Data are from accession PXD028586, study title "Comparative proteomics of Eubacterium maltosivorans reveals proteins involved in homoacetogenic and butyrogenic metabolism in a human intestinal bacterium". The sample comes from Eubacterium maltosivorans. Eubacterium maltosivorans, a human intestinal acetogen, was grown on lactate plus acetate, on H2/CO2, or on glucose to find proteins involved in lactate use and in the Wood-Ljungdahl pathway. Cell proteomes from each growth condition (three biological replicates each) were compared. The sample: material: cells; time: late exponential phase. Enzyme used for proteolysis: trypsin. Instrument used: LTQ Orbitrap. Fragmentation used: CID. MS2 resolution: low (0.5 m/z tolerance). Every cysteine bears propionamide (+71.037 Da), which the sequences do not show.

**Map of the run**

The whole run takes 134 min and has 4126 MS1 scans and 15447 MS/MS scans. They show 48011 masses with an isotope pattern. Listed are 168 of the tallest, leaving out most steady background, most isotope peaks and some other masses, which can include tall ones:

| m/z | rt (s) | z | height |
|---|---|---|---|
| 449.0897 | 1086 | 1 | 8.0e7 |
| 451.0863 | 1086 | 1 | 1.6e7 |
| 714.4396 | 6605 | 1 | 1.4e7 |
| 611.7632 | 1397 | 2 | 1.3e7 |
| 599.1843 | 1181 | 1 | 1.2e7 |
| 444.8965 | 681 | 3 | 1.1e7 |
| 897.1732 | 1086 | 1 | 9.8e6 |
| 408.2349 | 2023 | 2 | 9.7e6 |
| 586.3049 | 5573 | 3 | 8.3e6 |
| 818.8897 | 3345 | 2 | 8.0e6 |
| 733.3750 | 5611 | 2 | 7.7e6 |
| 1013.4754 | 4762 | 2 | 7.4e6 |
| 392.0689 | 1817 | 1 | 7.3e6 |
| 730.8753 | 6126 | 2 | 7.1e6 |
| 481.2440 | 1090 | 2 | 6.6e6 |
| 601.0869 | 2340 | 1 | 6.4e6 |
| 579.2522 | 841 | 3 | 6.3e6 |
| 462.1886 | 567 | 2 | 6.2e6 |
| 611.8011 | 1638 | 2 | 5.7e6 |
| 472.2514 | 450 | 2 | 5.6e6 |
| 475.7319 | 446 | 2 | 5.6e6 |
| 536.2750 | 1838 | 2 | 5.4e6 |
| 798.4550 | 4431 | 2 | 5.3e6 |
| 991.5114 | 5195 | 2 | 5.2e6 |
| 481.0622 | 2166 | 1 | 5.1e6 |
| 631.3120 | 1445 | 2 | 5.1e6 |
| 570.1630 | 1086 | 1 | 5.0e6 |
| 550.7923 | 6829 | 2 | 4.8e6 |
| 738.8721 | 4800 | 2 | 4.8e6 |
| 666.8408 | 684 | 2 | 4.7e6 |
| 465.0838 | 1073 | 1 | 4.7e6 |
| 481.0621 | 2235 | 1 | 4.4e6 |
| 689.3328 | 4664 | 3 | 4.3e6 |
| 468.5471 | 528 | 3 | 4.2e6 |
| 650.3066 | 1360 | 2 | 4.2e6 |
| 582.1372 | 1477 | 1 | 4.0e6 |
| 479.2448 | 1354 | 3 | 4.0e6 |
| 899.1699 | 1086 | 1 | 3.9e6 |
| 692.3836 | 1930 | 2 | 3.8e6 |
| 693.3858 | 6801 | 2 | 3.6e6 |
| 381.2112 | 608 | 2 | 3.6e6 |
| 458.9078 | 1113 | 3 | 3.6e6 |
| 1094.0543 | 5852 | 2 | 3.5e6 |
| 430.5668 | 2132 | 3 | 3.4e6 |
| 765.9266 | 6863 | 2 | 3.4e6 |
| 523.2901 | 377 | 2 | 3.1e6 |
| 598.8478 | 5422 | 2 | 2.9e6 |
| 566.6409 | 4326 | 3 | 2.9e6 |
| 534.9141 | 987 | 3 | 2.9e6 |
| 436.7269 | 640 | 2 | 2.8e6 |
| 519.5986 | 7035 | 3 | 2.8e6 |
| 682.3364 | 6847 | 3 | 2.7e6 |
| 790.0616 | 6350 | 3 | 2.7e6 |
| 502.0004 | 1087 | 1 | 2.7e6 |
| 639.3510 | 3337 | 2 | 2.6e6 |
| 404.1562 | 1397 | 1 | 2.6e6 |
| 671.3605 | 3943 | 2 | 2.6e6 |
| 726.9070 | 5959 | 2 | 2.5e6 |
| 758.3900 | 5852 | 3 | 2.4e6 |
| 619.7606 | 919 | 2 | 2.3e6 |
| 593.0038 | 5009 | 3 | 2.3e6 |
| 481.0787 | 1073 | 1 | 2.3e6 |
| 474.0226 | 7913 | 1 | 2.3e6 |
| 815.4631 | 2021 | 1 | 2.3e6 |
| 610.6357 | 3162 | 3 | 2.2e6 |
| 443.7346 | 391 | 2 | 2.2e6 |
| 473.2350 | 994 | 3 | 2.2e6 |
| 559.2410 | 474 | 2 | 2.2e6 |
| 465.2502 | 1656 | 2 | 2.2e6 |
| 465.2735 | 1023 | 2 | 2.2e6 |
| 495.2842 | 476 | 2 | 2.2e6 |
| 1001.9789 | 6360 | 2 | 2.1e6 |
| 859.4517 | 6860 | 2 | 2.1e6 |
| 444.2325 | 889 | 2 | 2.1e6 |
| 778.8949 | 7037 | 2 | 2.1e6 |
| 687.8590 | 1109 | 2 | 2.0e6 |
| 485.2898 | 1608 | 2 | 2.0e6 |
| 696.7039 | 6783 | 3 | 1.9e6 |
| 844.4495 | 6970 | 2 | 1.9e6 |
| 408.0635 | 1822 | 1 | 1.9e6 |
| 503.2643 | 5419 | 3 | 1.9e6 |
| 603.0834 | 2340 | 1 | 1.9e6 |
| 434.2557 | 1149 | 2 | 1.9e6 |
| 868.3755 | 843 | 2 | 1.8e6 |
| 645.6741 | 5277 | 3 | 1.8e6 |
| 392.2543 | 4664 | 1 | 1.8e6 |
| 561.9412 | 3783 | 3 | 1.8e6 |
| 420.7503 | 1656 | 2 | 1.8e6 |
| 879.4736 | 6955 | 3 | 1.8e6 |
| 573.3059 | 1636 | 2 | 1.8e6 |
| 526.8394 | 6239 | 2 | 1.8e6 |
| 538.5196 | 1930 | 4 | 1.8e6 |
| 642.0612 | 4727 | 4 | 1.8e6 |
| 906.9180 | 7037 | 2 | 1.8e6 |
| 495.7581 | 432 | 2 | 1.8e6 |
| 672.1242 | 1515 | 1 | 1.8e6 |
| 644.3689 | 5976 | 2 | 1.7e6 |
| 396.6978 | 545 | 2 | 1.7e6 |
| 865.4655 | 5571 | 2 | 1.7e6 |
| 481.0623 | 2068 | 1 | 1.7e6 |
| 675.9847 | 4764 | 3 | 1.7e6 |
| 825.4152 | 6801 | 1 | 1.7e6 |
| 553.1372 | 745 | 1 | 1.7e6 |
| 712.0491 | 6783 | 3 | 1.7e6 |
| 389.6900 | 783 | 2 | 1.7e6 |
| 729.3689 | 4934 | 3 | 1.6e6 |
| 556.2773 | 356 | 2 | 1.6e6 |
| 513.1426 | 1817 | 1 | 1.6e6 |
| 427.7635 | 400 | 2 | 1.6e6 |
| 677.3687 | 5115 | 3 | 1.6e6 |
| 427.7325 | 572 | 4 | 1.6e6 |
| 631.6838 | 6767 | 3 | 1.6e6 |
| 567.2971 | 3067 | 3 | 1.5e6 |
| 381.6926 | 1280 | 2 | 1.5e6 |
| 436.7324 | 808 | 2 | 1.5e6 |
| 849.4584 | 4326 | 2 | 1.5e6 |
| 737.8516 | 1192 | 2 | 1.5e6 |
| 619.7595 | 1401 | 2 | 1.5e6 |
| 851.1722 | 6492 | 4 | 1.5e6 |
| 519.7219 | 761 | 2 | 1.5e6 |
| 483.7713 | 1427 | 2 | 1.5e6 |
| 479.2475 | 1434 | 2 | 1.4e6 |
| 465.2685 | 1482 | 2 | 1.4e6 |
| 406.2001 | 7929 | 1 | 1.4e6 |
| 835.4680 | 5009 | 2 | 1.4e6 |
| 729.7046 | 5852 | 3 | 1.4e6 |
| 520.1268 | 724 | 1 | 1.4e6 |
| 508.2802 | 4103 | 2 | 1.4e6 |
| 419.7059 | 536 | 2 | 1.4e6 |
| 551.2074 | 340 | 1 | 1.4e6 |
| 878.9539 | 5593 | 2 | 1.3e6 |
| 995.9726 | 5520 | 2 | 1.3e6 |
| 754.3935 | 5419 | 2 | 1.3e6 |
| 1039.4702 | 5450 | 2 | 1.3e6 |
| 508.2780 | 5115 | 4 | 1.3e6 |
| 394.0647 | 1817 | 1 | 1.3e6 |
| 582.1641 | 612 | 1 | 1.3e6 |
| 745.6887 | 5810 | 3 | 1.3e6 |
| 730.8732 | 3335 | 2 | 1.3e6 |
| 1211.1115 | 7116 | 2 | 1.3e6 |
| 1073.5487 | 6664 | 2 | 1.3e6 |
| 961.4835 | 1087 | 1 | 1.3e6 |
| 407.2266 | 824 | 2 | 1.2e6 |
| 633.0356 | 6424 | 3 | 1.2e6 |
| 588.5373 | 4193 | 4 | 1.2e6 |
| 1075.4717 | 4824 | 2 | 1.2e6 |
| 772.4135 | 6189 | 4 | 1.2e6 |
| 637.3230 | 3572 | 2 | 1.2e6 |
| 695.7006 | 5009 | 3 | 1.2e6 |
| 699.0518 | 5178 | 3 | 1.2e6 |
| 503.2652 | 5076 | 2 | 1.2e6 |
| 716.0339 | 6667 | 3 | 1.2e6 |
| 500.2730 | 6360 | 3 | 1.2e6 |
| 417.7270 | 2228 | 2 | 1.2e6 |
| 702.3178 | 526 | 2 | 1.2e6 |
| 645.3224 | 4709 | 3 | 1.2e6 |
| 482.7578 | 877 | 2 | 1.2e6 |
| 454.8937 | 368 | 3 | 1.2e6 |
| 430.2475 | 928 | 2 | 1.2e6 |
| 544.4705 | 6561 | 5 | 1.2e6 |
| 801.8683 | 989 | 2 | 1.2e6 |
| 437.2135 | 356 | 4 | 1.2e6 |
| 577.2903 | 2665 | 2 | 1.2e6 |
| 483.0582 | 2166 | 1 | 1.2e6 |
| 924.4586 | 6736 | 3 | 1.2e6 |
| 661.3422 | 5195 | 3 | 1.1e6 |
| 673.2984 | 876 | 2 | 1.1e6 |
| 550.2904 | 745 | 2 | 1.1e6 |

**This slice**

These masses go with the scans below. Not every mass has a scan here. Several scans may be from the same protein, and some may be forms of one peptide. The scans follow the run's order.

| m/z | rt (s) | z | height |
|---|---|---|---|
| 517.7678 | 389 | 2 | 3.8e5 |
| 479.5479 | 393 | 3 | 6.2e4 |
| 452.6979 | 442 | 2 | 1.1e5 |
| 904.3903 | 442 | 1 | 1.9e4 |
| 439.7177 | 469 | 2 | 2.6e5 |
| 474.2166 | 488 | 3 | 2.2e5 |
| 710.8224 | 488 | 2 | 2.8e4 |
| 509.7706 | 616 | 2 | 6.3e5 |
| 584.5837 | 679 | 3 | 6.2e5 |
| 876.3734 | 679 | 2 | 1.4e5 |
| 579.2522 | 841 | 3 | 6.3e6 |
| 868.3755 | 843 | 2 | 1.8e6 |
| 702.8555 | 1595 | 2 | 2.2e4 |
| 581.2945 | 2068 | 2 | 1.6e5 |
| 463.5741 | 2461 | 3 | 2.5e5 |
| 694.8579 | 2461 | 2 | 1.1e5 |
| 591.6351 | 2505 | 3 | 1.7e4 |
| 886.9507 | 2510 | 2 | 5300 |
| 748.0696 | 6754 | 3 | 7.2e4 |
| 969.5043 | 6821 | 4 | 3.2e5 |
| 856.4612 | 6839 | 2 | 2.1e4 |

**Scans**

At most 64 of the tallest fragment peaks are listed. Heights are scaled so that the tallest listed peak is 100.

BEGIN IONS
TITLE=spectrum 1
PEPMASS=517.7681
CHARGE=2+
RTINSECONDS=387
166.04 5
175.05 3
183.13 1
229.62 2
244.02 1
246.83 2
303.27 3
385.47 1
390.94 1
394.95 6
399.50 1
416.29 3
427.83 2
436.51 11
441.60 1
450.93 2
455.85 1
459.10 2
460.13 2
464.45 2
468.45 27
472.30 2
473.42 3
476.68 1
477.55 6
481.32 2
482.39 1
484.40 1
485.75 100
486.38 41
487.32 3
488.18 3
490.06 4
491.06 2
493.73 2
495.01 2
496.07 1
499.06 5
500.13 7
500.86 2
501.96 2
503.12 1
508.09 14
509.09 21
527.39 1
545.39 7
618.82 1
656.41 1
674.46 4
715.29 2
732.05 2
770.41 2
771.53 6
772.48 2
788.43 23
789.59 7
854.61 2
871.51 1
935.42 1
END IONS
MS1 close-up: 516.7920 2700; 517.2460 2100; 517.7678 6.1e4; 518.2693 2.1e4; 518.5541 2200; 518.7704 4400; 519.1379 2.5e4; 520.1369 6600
Candidate: VM(ox)NEELKR
Probability: 99%
Protein: Aspartyl beta-hydroxylase (CPZ25_014835, A0A4P9CAE0)
Peak labels: 175.05 [y1]; 303.27 [y2]; 394.95 [y6^2]; 416.29 [y3]; 468.45 [y7^2]; 472.30 [b4-18]; 490.06 [b4]; 491.06 [b4+i]; 509.09 [precursor-18^2]; 545.39 [y4]; 674.46 [y5]; 771.53 [y6-17]; 772.48 [y6-17+i]; 788.43 [y6]; 789.59 [y6+i]

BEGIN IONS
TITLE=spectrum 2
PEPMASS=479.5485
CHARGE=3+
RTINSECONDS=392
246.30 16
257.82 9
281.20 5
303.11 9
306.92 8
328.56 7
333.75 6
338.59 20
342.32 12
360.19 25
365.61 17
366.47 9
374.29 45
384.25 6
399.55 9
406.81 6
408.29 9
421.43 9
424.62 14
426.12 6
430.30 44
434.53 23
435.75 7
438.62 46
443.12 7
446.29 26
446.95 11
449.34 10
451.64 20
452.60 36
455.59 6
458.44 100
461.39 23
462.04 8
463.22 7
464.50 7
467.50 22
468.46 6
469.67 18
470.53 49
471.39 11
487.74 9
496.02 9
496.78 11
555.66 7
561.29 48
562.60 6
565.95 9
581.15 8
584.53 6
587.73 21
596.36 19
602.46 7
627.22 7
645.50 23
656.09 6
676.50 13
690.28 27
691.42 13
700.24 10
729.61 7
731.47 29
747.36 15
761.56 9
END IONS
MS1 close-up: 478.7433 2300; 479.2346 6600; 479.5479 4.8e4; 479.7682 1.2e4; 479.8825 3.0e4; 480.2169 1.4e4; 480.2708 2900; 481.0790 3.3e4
Candidate: M(ox)ERENAEDAEVK
Probability: 99%
Protein: Aspartyl beta-hydroxylase (CPZ25_014835, A0A4P9CAE0)
Peak labels: 246.30 [y2]; 281.20 [y5^2]; 374.29 [b6^2]; 438.62 [b7^2 or y8^2]; 446.29 [y4]; 561.29 [y5]; 596.36 [b10^2]; 645.50 [y11^2]; 690.28 [y6]; 691.42 [y6+i]; 747.36 [b6]

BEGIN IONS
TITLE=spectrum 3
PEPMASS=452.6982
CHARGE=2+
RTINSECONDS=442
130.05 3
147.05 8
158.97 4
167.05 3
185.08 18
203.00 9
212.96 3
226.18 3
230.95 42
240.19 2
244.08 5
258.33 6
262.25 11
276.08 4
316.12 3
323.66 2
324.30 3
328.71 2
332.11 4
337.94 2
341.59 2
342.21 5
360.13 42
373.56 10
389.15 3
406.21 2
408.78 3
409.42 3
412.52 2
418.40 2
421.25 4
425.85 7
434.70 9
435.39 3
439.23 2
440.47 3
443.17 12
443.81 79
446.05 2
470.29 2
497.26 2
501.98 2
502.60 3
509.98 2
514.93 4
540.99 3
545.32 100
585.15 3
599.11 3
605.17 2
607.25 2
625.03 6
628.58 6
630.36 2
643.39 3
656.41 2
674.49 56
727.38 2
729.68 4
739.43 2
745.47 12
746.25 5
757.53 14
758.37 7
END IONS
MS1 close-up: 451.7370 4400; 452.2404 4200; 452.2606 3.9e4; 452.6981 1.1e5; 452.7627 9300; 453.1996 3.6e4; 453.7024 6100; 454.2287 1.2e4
Candidate: DDEPSVDK
Probability: 95%
Protein: Aspartyl beta-hydroxylase (CPZ25_014835, A0A4P9CAE0)
Peak labels: 147.05 [y1]; 203.00 [a2]; 230.95 [b2]; 262.25 [y2]; 332.11 [a3]; 342.21 [b3-18]; 360.13 [b3]; 439.23 [b4-18]; 443.81 [precursor-18^2]; 545.32 [y5]; 643.39 [b6]; 674.49 [y6]

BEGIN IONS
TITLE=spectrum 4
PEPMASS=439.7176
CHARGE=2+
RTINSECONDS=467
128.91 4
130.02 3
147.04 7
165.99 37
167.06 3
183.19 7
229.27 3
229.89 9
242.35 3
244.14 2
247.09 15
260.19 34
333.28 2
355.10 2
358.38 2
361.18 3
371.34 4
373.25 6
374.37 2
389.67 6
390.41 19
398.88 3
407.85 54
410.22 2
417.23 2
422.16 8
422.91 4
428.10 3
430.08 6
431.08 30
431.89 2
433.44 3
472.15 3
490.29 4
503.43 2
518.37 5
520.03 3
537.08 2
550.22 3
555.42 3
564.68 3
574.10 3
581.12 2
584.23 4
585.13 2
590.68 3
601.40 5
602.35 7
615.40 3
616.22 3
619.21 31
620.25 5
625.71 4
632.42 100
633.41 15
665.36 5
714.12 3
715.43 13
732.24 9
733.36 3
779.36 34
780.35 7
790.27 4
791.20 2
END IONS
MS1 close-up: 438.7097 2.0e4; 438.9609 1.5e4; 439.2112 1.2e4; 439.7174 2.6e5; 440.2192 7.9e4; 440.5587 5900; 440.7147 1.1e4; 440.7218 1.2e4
Against scan 1, the neutral mass is about 156.10 Da lighter. Shared peaks include scan 1's b4. Moved by the same mass, divided by the ion's charge: that scan's y2 to 147.04 (y1 here), y3 to 260.19 (y2 here), y5 to 518.37 (y4 here), y6 to 632.42 (y5 here), y7^2 to 390.41 (y6^2 here).
Candidate: VM(ox)NEELK
Probability: 99%
Protein: Aspartyl beta-hydroxylase (CPZ25_014835, A0A4P9CAE0)
Peak labels: 147.04 [y1]; 247.09 [b2]; 260.19 [y2]; 333.28 [a3]; 361.18 [b3]; 390.41 [y6^2]; 431.08 [precursor-18^2]; 472.15 [b4-18]; 490.29 [b4]; 518.37 [y4]; 619.21 [b5]; 620.25 [b5+i]; 632.42 [y5]; 633.41 [y5+i]; 715.43 [b6-17]; 732.24 [b6]; 733.36 [b6+i]; 779.36 [y6]; 780.35 [y6+i]

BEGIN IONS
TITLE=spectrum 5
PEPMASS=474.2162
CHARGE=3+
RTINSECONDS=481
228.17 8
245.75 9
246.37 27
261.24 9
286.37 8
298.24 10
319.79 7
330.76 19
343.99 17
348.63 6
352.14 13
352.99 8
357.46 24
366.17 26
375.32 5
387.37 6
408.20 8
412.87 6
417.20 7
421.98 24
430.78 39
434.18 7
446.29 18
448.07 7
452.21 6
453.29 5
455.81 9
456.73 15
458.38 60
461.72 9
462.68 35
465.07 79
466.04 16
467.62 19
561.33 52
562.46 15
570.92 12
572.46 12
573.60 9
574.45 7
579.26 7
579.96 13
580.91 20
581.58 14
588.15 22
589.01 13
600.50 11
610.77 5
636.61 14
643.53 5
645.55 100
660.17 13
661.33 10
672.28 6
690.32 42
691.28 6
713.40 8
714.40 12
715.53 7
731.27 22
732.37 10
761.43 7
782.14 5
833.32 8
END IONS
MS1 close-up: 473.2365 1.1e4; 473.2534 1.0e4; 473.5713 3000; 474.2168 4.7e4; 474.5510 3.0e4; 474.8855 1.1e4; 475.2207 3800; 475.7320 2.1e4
Relative to scan 2, this peptide measures about 16.00 Da lighter. The peaks in common include scan 2's y4, y5, y6 and y11^2. Shifted by that mass, divided by the ion's charge: that scan's b6 to 731.27, b6^2 to 366.17.
Candidate: MERENAEDAEVK
Probability: 99%
Protein: Aspartyl beta-hydroxylase (CPZ25_014835, A0A4P9CAE0)
Peak labels: 228.17 [y2-18]; 261.24 [b2]; 330.76 [b5^2]; 366.17 [b6^2]; 375.32 [y3]; 417.20 [b3]; 430.78 [b7^2 or y11^3]; 446.29 [y4]; 561.33 [y5]; 562.46 [y5+i]; 579.26 [b10-18^2]; 580.91 [y10^2]; 645.55 [y11^2]; 690.32 [y6]; 691.28 [y6+i]; 731.27 [b6]; 732.37 [b6+i]; 761.43 [y7]

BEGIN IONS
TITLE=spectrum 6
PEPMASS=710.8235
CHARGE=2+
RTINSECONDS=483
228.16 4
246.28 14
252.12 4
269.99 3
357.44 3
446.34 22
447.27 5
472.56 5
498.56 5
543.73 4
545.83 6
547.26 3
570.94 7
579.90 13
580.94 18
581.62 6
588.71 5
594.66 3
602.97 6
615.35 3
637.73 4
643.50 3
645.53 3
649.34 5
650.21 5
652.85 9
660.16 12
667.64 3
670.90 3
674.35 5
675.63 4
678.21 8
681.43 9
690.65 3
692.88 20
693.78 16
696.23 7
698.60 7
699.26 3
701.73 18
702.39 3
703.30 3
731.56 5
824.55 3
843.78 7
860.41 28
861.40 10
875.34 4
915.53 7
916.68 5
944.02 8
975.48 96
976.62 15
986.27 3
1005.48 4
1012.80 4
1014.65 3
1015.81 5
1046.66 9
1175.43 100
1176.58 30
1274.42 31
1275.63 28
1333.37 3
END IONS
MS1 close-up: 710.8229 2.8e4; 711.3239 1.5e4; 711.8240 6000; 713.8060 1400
The same neutral mass as scan 5, at another charge and at about the same time. The peaks in common include scan 5's b6, y4, y10^2 and y11^2.
Candidate: MERENAEDAEVK
Probability: 99%
Protein: Aspartyl beta-hydroxylase (CPZ25_014835, A0A4P9CAE0)
Peak labels: 228.16 [y2-18]; 246.28 [y2]; 446.34 [y4]; 447.27 [y4+i]; 580.94 [y10^2]; 643.50 [b5-17]; 645.53 [y11^2]; 660.16 [b5]; 701.73 [precursor-18^2]; 731.56 [b6]; 860.41 [b7]; 861.40 [b7+i]; 875.34 [y8]; 975.48 [b8]; 976.62 [b8+i]; 1046.66 [b9]; 1175.43 [b10]; 1176.58 [b10+i]; 1274.42 [b11]

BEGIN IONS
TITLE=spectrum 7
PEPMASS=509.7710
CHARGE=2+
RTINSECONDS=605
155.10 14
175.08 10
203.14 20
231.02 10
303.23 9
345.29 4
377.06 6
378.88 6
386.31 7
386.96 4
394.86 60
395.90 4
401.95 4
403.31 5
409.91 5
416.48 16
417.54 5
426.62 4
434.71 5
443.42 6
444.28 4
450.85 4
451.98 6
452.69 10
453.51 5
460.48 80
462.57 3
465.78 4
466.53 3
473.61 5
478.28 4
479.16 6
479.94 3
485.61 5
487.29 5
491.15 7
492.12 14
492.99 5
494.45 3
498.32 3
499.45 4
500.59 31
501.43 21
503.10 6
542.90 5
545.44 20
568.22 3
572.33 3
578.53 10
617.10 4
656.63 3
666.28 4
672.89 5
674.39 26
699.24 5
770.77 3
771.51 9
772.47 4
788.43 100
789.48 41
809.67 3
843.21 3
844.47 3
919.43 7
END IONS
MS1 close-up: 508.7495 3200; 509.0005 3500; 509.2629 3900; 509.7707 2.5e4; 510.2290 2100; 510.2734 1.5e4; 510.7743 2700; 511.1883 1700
Against scan 1, this peptide measures about 15.99 Da lighter. Recurring here: scan 1's y1, y2, y3, y4, y5, y6 and y6^2. Shifted by that mass, divided by the ion's charge: scan 1's y7^2 to 460.48.
Candidate: VMNEELKR
Probability: 99%
Protein: Aspartyl beta-hydroxylase (CPZ25_014835, A0A4P9CAE0)
Peak labels: 175.08 [y1]; 203.14 [a2]; 231.02 [b2]; 303.23 [y2]; 345.29 [b3]; 394.86 [y6^2]; 416.48 [y3]; 417.54 [y3+i]; 460.48 [y7^2]; 500.59 [precursor-18^2]; 545.44 [y4]; 674.39 [y5]; 699.24 [b6-17]; 788.43 [y6]; 789.48 [y6+i]; 844.47 [b7]; 919.43 [y7]

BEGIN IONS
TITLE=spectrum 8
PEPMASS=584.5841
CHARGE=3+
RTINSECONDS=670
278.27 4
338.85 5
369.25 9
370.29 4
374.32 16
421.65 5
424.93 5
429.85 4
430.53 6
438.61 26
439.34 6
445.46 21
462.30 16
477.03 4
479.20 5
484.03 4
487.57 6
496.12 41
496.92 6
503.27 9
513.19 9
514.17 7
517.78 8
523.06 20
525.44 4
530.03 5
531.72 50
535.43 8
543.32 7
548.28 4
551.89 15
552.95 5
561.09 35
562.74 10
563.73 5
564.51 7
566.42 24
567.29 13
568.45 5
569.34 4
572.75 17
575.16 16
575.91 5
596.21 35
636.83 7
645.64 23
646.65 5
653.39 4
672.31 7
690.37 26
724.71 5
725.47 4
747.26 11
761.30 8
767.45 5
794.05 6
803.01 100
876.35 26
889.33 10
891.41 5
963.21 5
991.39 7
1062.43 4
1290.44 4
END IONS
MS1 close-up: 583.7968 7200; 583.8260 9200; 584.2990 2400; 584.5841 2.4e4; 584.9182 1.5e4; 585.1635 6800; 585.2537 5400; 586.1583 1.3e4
Compared with scan 2, this peptide measures about 315.11 Da heavier. Recurring here: scan 2's b6 and b6^2. Shifted by that mass: scan 2's y2 to 561.09 (y5 here), y4 to 761.30 (y7 here).
Candidate: M(ox)ERENAEDAEVKDAE
Probability: 99%
Protein: Aspartyl beta-hydroxylase (CPZ25_014835, A0A4P9CAE0)
Peak labels: 374.32 [b6^2]; 438.61 [y8^2 or b7^2]; 462.30 [y4]; 496.12 [b8^2]; 503.27 [y9^2]; 523.06 [b9-18^2 or b9-17^2]; 531.72 [b9^2]; 543.32 [y5-18]; 561.09 [y5]; 596.21 [b10^2 or y11^2]; 645.64 [b11^2]; 672.31 [y6-18]; 690.37 [y6]; 747.26 [b6]; 761.30 [y7]; 767.45 [b13^2]; 803.01 [y14^2 or b14^2]; 876.35 [y8 or b7]; 991.39 [b8]; 1062.43 [b9]; 1290.44 [b11]

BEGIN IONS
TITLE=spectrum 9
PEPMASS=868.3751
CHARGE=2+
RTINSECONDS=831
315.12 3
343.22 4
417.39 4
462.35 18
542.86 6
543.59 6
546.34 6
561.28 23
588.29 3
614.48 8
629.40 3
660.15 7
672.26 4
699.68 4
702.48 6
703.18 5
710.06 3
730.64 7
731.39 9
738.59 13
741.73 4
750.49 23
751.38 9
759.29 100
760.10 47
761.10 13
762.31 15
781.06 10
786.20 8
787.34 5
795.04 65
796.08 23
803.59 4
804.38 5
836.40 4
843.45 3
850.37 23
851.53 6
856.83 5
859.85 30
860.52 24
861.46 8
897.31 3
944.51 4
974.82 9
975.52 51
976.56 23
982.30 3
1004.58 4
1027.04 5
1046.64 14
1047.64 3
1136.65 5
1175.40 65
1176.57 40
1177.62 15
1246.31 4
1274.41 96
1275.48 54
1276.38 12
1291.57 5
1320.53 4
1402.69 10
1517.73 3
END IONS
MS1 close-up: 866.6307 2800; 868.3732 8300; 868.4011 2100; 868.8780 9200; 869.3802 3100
Against scan 8, the neutral mass is about 15.99 Da lighter. The peaks in common include that scan's y4 and y5. Moved by the same mass, divided by the ion's charge: that scan's b6 to 731.39, b8 to 975.52, b9 to 1046.64, b11 to 1274.41, b13^2 to 759.29.
Candidate: MERENAEDAEVKDAE
Probability: 99%
Protein: Aspartyl beta-hydroxylase (CPZ25_014835, A0A4P9CAE0)
Peak labels: 417.39 [b3]; 462.35 [y4]; 546.34 [b4]; 561.28 [y5]; 672.26 [y6-18]; 731.39 [b6]; 738.59 [y13^2]; 750.49 [b13-18^2]; 759.29 [b13^2]; 795.04 [b14^2]; 843.45 [b7-17]; 859.85 [precursor-18^2]; 860.52 [b7]; 861.46 [b7+i]; 975.52 [b8]; 976.56 [b8+i]; 1046.64 [b9]; 1047.64 [b9+i]; 1175.40 [b10]; 1176.57 [b10+i]; 1274.41 [b11]; 1275.48 [b11+i]; 1402.69 [b12]; 1517.73 [b13]

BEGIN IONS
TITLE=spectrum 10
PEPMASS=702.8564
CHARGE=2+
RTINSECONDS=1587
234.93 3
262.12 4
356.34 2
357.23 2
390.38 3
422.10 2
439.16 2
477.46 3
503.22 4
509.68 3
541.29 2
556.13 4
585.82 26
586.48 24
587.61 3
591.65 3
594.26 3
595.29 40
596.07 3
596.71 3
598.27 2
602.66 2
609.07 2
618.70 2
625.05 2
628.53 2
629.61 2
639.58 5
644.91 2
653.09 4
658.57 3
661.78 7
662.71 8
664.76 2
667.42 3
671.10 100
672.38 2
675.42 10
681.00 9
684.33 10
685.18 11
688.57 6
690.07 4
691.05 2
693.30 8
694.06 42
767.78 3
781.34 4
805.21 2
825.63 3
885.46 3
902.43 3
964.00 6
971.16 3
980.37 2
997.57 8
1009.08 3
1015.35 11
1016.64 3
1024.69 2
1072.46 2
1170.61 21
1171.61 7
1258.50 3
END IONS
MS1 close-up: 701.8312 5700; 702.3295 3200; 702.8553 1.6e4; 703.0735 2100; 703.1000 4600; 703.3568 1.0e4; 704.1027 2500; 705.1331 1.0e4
Candidate: M(ox)SPEELQAIKDK
Probability: 90%
Protein: Aspartyl beta-hydroxylase (CPZ25_014835, A0A4P9CAE0)
Peak labels: 234.93 [b2]; 262.12 [y2]; 390.38 [y3]; 503.22 [y4]; 585.82 [y10^2]; 684.33 [y6-18]; 685.18 [b6-18]; 694.06 [precursor-18^2]; 885.46 [b8-17]; 902.43 [b8]; 997.57 [b9-18]; 1015.35 [b9]; 1170.61 [y10]; 1171.61 [y10+i]; 1258.50 [b11]

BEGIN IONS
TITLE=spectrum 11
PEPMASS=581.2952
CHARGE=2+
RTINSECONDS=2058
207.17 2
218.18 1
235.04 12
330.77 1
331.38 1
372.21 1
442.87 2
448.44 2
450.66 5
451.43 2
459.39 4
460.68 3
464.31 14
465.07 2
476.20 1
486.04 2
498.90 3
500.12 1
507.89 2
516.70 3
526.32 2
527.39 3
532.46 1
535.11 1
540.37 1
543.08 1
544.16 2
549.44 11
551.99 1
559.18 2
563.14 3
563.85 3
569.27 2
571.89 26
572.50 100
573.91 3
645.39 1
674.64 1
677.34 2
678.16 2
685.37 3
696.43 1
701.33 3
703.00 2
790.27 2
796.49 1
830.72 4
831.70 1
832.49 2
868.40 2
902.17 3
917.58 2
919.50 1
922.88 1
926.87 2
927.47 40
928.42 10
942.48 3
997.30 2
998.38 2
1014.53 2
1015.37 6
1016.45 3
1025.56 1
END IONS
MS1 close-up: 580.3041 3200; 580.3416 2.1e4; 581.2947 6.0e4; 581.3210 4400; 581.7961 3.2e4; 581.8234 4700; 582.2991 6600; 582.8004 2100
Relative to scan 10, this peptide measures about 243.12 Da lighter. Shared peaks include that scan's b2, b8 and b9. Moved by the same mass, divided by the ion's charge: that scan's y10 to 927.47 (y8 here), y10^2 to 464.31 (y8^2 here).
Candidate: M(ox)SPEELQAIK
Probability: 99%
Protein: Aspartyl beta-hydroxylase (CPZ25_014835, A0A4P9CAE0)
Peak labels: 207.17 [a2]; 235.04 [b2]; 459.39 [y4]; 464.31 [y8^2]; 685.37 [b6-18]; 701.33 [y6]; 902.17 [b8]; 927.47 [y8]; 928.42 [y8+i]; 998.38 [b9-17]; 1014.53 [y9]; 1015.37 [b9]; 1016.45 [b9+i]

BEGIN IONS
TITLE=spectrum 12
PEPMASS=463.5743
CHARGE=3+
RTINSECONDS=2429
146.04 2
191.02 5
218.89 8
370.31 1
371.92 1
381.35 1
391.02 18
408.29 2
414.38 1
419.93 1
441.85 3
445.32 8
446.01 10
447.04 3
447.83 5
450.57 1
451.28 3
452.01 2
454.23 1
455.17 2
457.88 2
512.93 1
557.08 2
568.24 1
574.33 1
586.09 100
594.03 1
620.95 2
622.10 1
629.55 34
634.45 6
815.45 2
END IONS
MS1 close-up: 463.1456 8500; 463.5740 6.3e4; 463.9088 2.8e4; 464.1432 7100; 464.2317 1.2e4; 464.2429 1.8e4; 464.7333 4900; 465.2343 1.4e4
Candidate: MSPEELQAIKDK
Probability: 99%
Protein: Aspartyl beta-hydroxylase (CPZ25_014835, A0A4P9CAE0)
Peak labels: 191.02 [a2]; 218.89 [b2]; 391.02 [y10^3]; 445.32 [b4]; 586.09 [y10^2]; 629.55 [y11^2]

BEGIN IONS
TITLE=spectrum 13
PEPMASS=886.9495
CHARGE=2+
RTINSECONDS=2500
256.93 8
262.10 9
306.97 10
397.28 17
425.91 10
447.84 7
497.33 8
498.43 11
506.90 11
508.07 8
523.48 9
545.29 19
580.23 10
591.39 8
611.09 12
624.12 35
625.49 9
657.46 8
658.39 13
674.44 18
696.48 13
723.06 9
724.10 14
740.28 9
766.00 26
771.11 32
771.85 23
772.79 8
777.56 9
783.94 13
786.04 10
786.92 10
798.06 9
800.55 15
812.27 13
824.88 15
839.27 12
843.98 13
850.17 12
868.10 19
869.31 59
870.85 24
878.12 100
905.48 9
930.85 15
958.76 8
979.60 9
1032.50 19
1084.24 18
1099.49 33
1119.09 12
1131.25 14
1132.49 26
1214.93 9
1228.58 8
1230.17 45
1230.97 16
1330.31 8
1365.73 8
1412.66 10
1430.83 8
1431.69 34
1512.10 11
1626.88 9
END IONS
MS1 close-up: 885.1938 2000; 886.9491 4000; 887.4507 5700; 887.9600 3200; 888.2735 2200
Relative to scan 3, the neutral mass is about 868.50 Da heavier. The peaks in common include that scan's y2, y5 and y6. Moved by the same mass: that scan's b2 to 1099.49 (b10 here), b3 to 1228.58 (b11 here).
Candidate: ENVTVVVKDDEPSVDK
Probability: 99%
Protein: Aspartyl beta-hydroxylase (CPZ25_014835, A0A4P9CAE0)
Peak labels: 262.10 [y2]; 545.29 [y5]; 624.12 [b6-18]; 625.49 [b6-17]; 657.46 [y6-17]; 674.44 [y6]; 869.31 [b8]; 878.12 [precursor-18^2]; 1032.50 [y9]; 1099.49 [b10]; 1228.58 [b11]; 1412.66 [b13]; 1430.83 [y13]; 1626.88 [b15 or y15-17]

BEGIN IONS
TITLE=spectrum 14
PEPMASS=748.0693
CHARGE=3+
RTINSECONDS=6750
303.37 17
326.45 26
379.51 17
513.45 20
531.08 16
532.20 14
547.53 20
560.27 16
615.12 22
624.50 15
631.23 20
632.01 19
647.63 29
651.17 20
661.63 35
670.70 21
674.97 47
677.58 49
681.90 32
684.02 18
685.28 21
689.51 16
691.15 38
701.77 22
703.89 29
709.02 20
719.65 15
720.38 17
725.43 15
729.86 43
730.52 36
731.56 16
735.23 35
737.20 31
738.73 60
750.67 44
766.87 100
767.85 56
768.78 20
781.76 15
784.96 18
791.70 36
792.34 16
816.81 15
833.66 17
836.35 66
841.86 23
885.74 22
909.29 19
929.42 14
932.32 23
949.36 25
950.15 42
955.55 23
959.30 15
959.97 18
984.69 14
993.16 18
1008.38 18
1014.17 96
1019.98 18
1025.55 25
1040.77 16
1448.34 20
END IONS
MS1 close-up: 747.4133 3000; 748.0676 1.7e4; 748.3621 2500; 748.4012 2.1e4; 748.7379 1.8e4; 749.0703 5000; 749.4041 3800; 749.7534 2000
Candidate: SQELINQLVEKGELTVEQGK
Probability: 99%
Protein: Aspartyl beta-hydroxylase (CPZ25_014835, A0A4P9CAE0)
Peak labels: 560.27 [y5]; 661.63 [y6 or b12-18^2]; 670.70 [b12^2 or y18-18^3]; 685.28 [b6]; 735.23 [b13^2]; 791.70 [b14^2]; 836.35 [y15^2]; 841.86 [b15^2]; 949.36 [y17^2]; 1014.17 [y18^2]; 1019.98 [b18^2]; 1025.55 [b9]

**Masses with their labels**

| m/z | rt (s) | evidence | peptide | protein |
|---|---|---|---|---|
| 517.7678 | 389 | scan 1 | VM(ox)NEELKR | Aspartyl beta-hydroxylase (A0A4P9CAE0) |
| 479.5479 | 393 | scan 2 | M(ox)ERENAEDAEVK | Aspartyl beta-hydroxylase (A0A4P9CAE0) |
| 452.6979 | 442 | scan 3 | DDEPSVDK | Aspartyl beta-hydroxylase (A0A4P9CAE0) |
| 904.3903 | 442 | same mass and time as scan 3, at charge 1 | DDEPSVDK | Aspartyl beta-hydroxylase (A0A4P9CAE0) |
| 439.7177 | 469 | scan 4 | VM(ox)NEELK | Aspartyl beta-hydroxylase (A0A4P9CAE0) |
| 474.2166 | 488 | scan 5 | MERENAEDAEVK | Aspartyl beta-hydroxylase (A0A4P9CAE0) |
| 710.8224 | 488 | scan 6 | MERENAEDAEVK | Aspartyl beta-hydroxylase (A0A4P9CAE0) |
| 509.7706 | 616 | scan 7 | VMNEELKR | Aspartyl beta-hydroxylase (A0A4P9CAE0) |
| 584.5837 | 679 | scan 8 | M(ox)ERENAEDAEVKDAE | Aspartyl beta-hydroxylase (A0A4P9CAE0) |
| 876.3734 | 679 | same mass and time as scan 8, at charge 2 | M(ox)ERENAEDAEVKDAE | Aspartyl beta-hydroxylase (A0A4P9CAE0) |
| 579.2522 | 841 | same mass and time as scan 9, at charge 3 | MERENAEDAEVKDAE | Aspartyl beta-hydroxylase (A0A4P9CAE0) |
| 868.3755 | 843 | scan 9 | MERENAEDAEVKDAE | Aspartyl beta-hydroxylase (A0A4P9CAE0) |
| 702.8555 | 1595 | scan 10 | M(ox)SPEELQAIKDK | Aspartyl beta-hydroxylase (A0A4P9CAE0) |
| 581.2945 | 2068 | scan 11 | M(ox)SPEELQAIK | Aspartyl beta-hydroxylase (A0A4P9CAE0) |
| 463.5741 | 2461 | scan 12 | MSPEELQAIKDK | Aspartyl beta-hydroxylase (A0A4P9CAE0) |
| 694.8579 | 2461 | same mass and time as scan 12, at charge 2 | MSPEELQAIKDK | Aspartyl beta-hydroxylase (A0A4P9CAE0) |
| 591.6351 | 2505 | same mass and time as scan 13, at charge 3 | ENVTVVVKDDEPSVDK | Aspartyl beta-hydroxylase (A0A4P9CAE0) |
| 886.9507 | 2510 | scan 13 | ENVTVVVKDDEPSVDK | Aspartyl beta-hydroxylase (A0A4P9CAE0) |
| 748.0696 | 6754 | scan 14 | SQELINQLVEKGELTVEQGK | Aspartyl beta-hydroxylase (A0A4P9CAE0) |
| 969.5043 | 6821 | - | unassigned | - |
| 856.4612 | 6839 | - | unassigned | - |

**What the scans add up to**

- Scans 1, 2, 3, 4, 5, 6, 7, 8, 9, 10, 11, 12, 13 and 14: 9 peptides of Aspartyl beta-hydroxylase (CPZ25_014835, A0A4P9CAE0). These scans cover residues 28-55, 63-78, 86-97 and 101-115 of its 115 residues.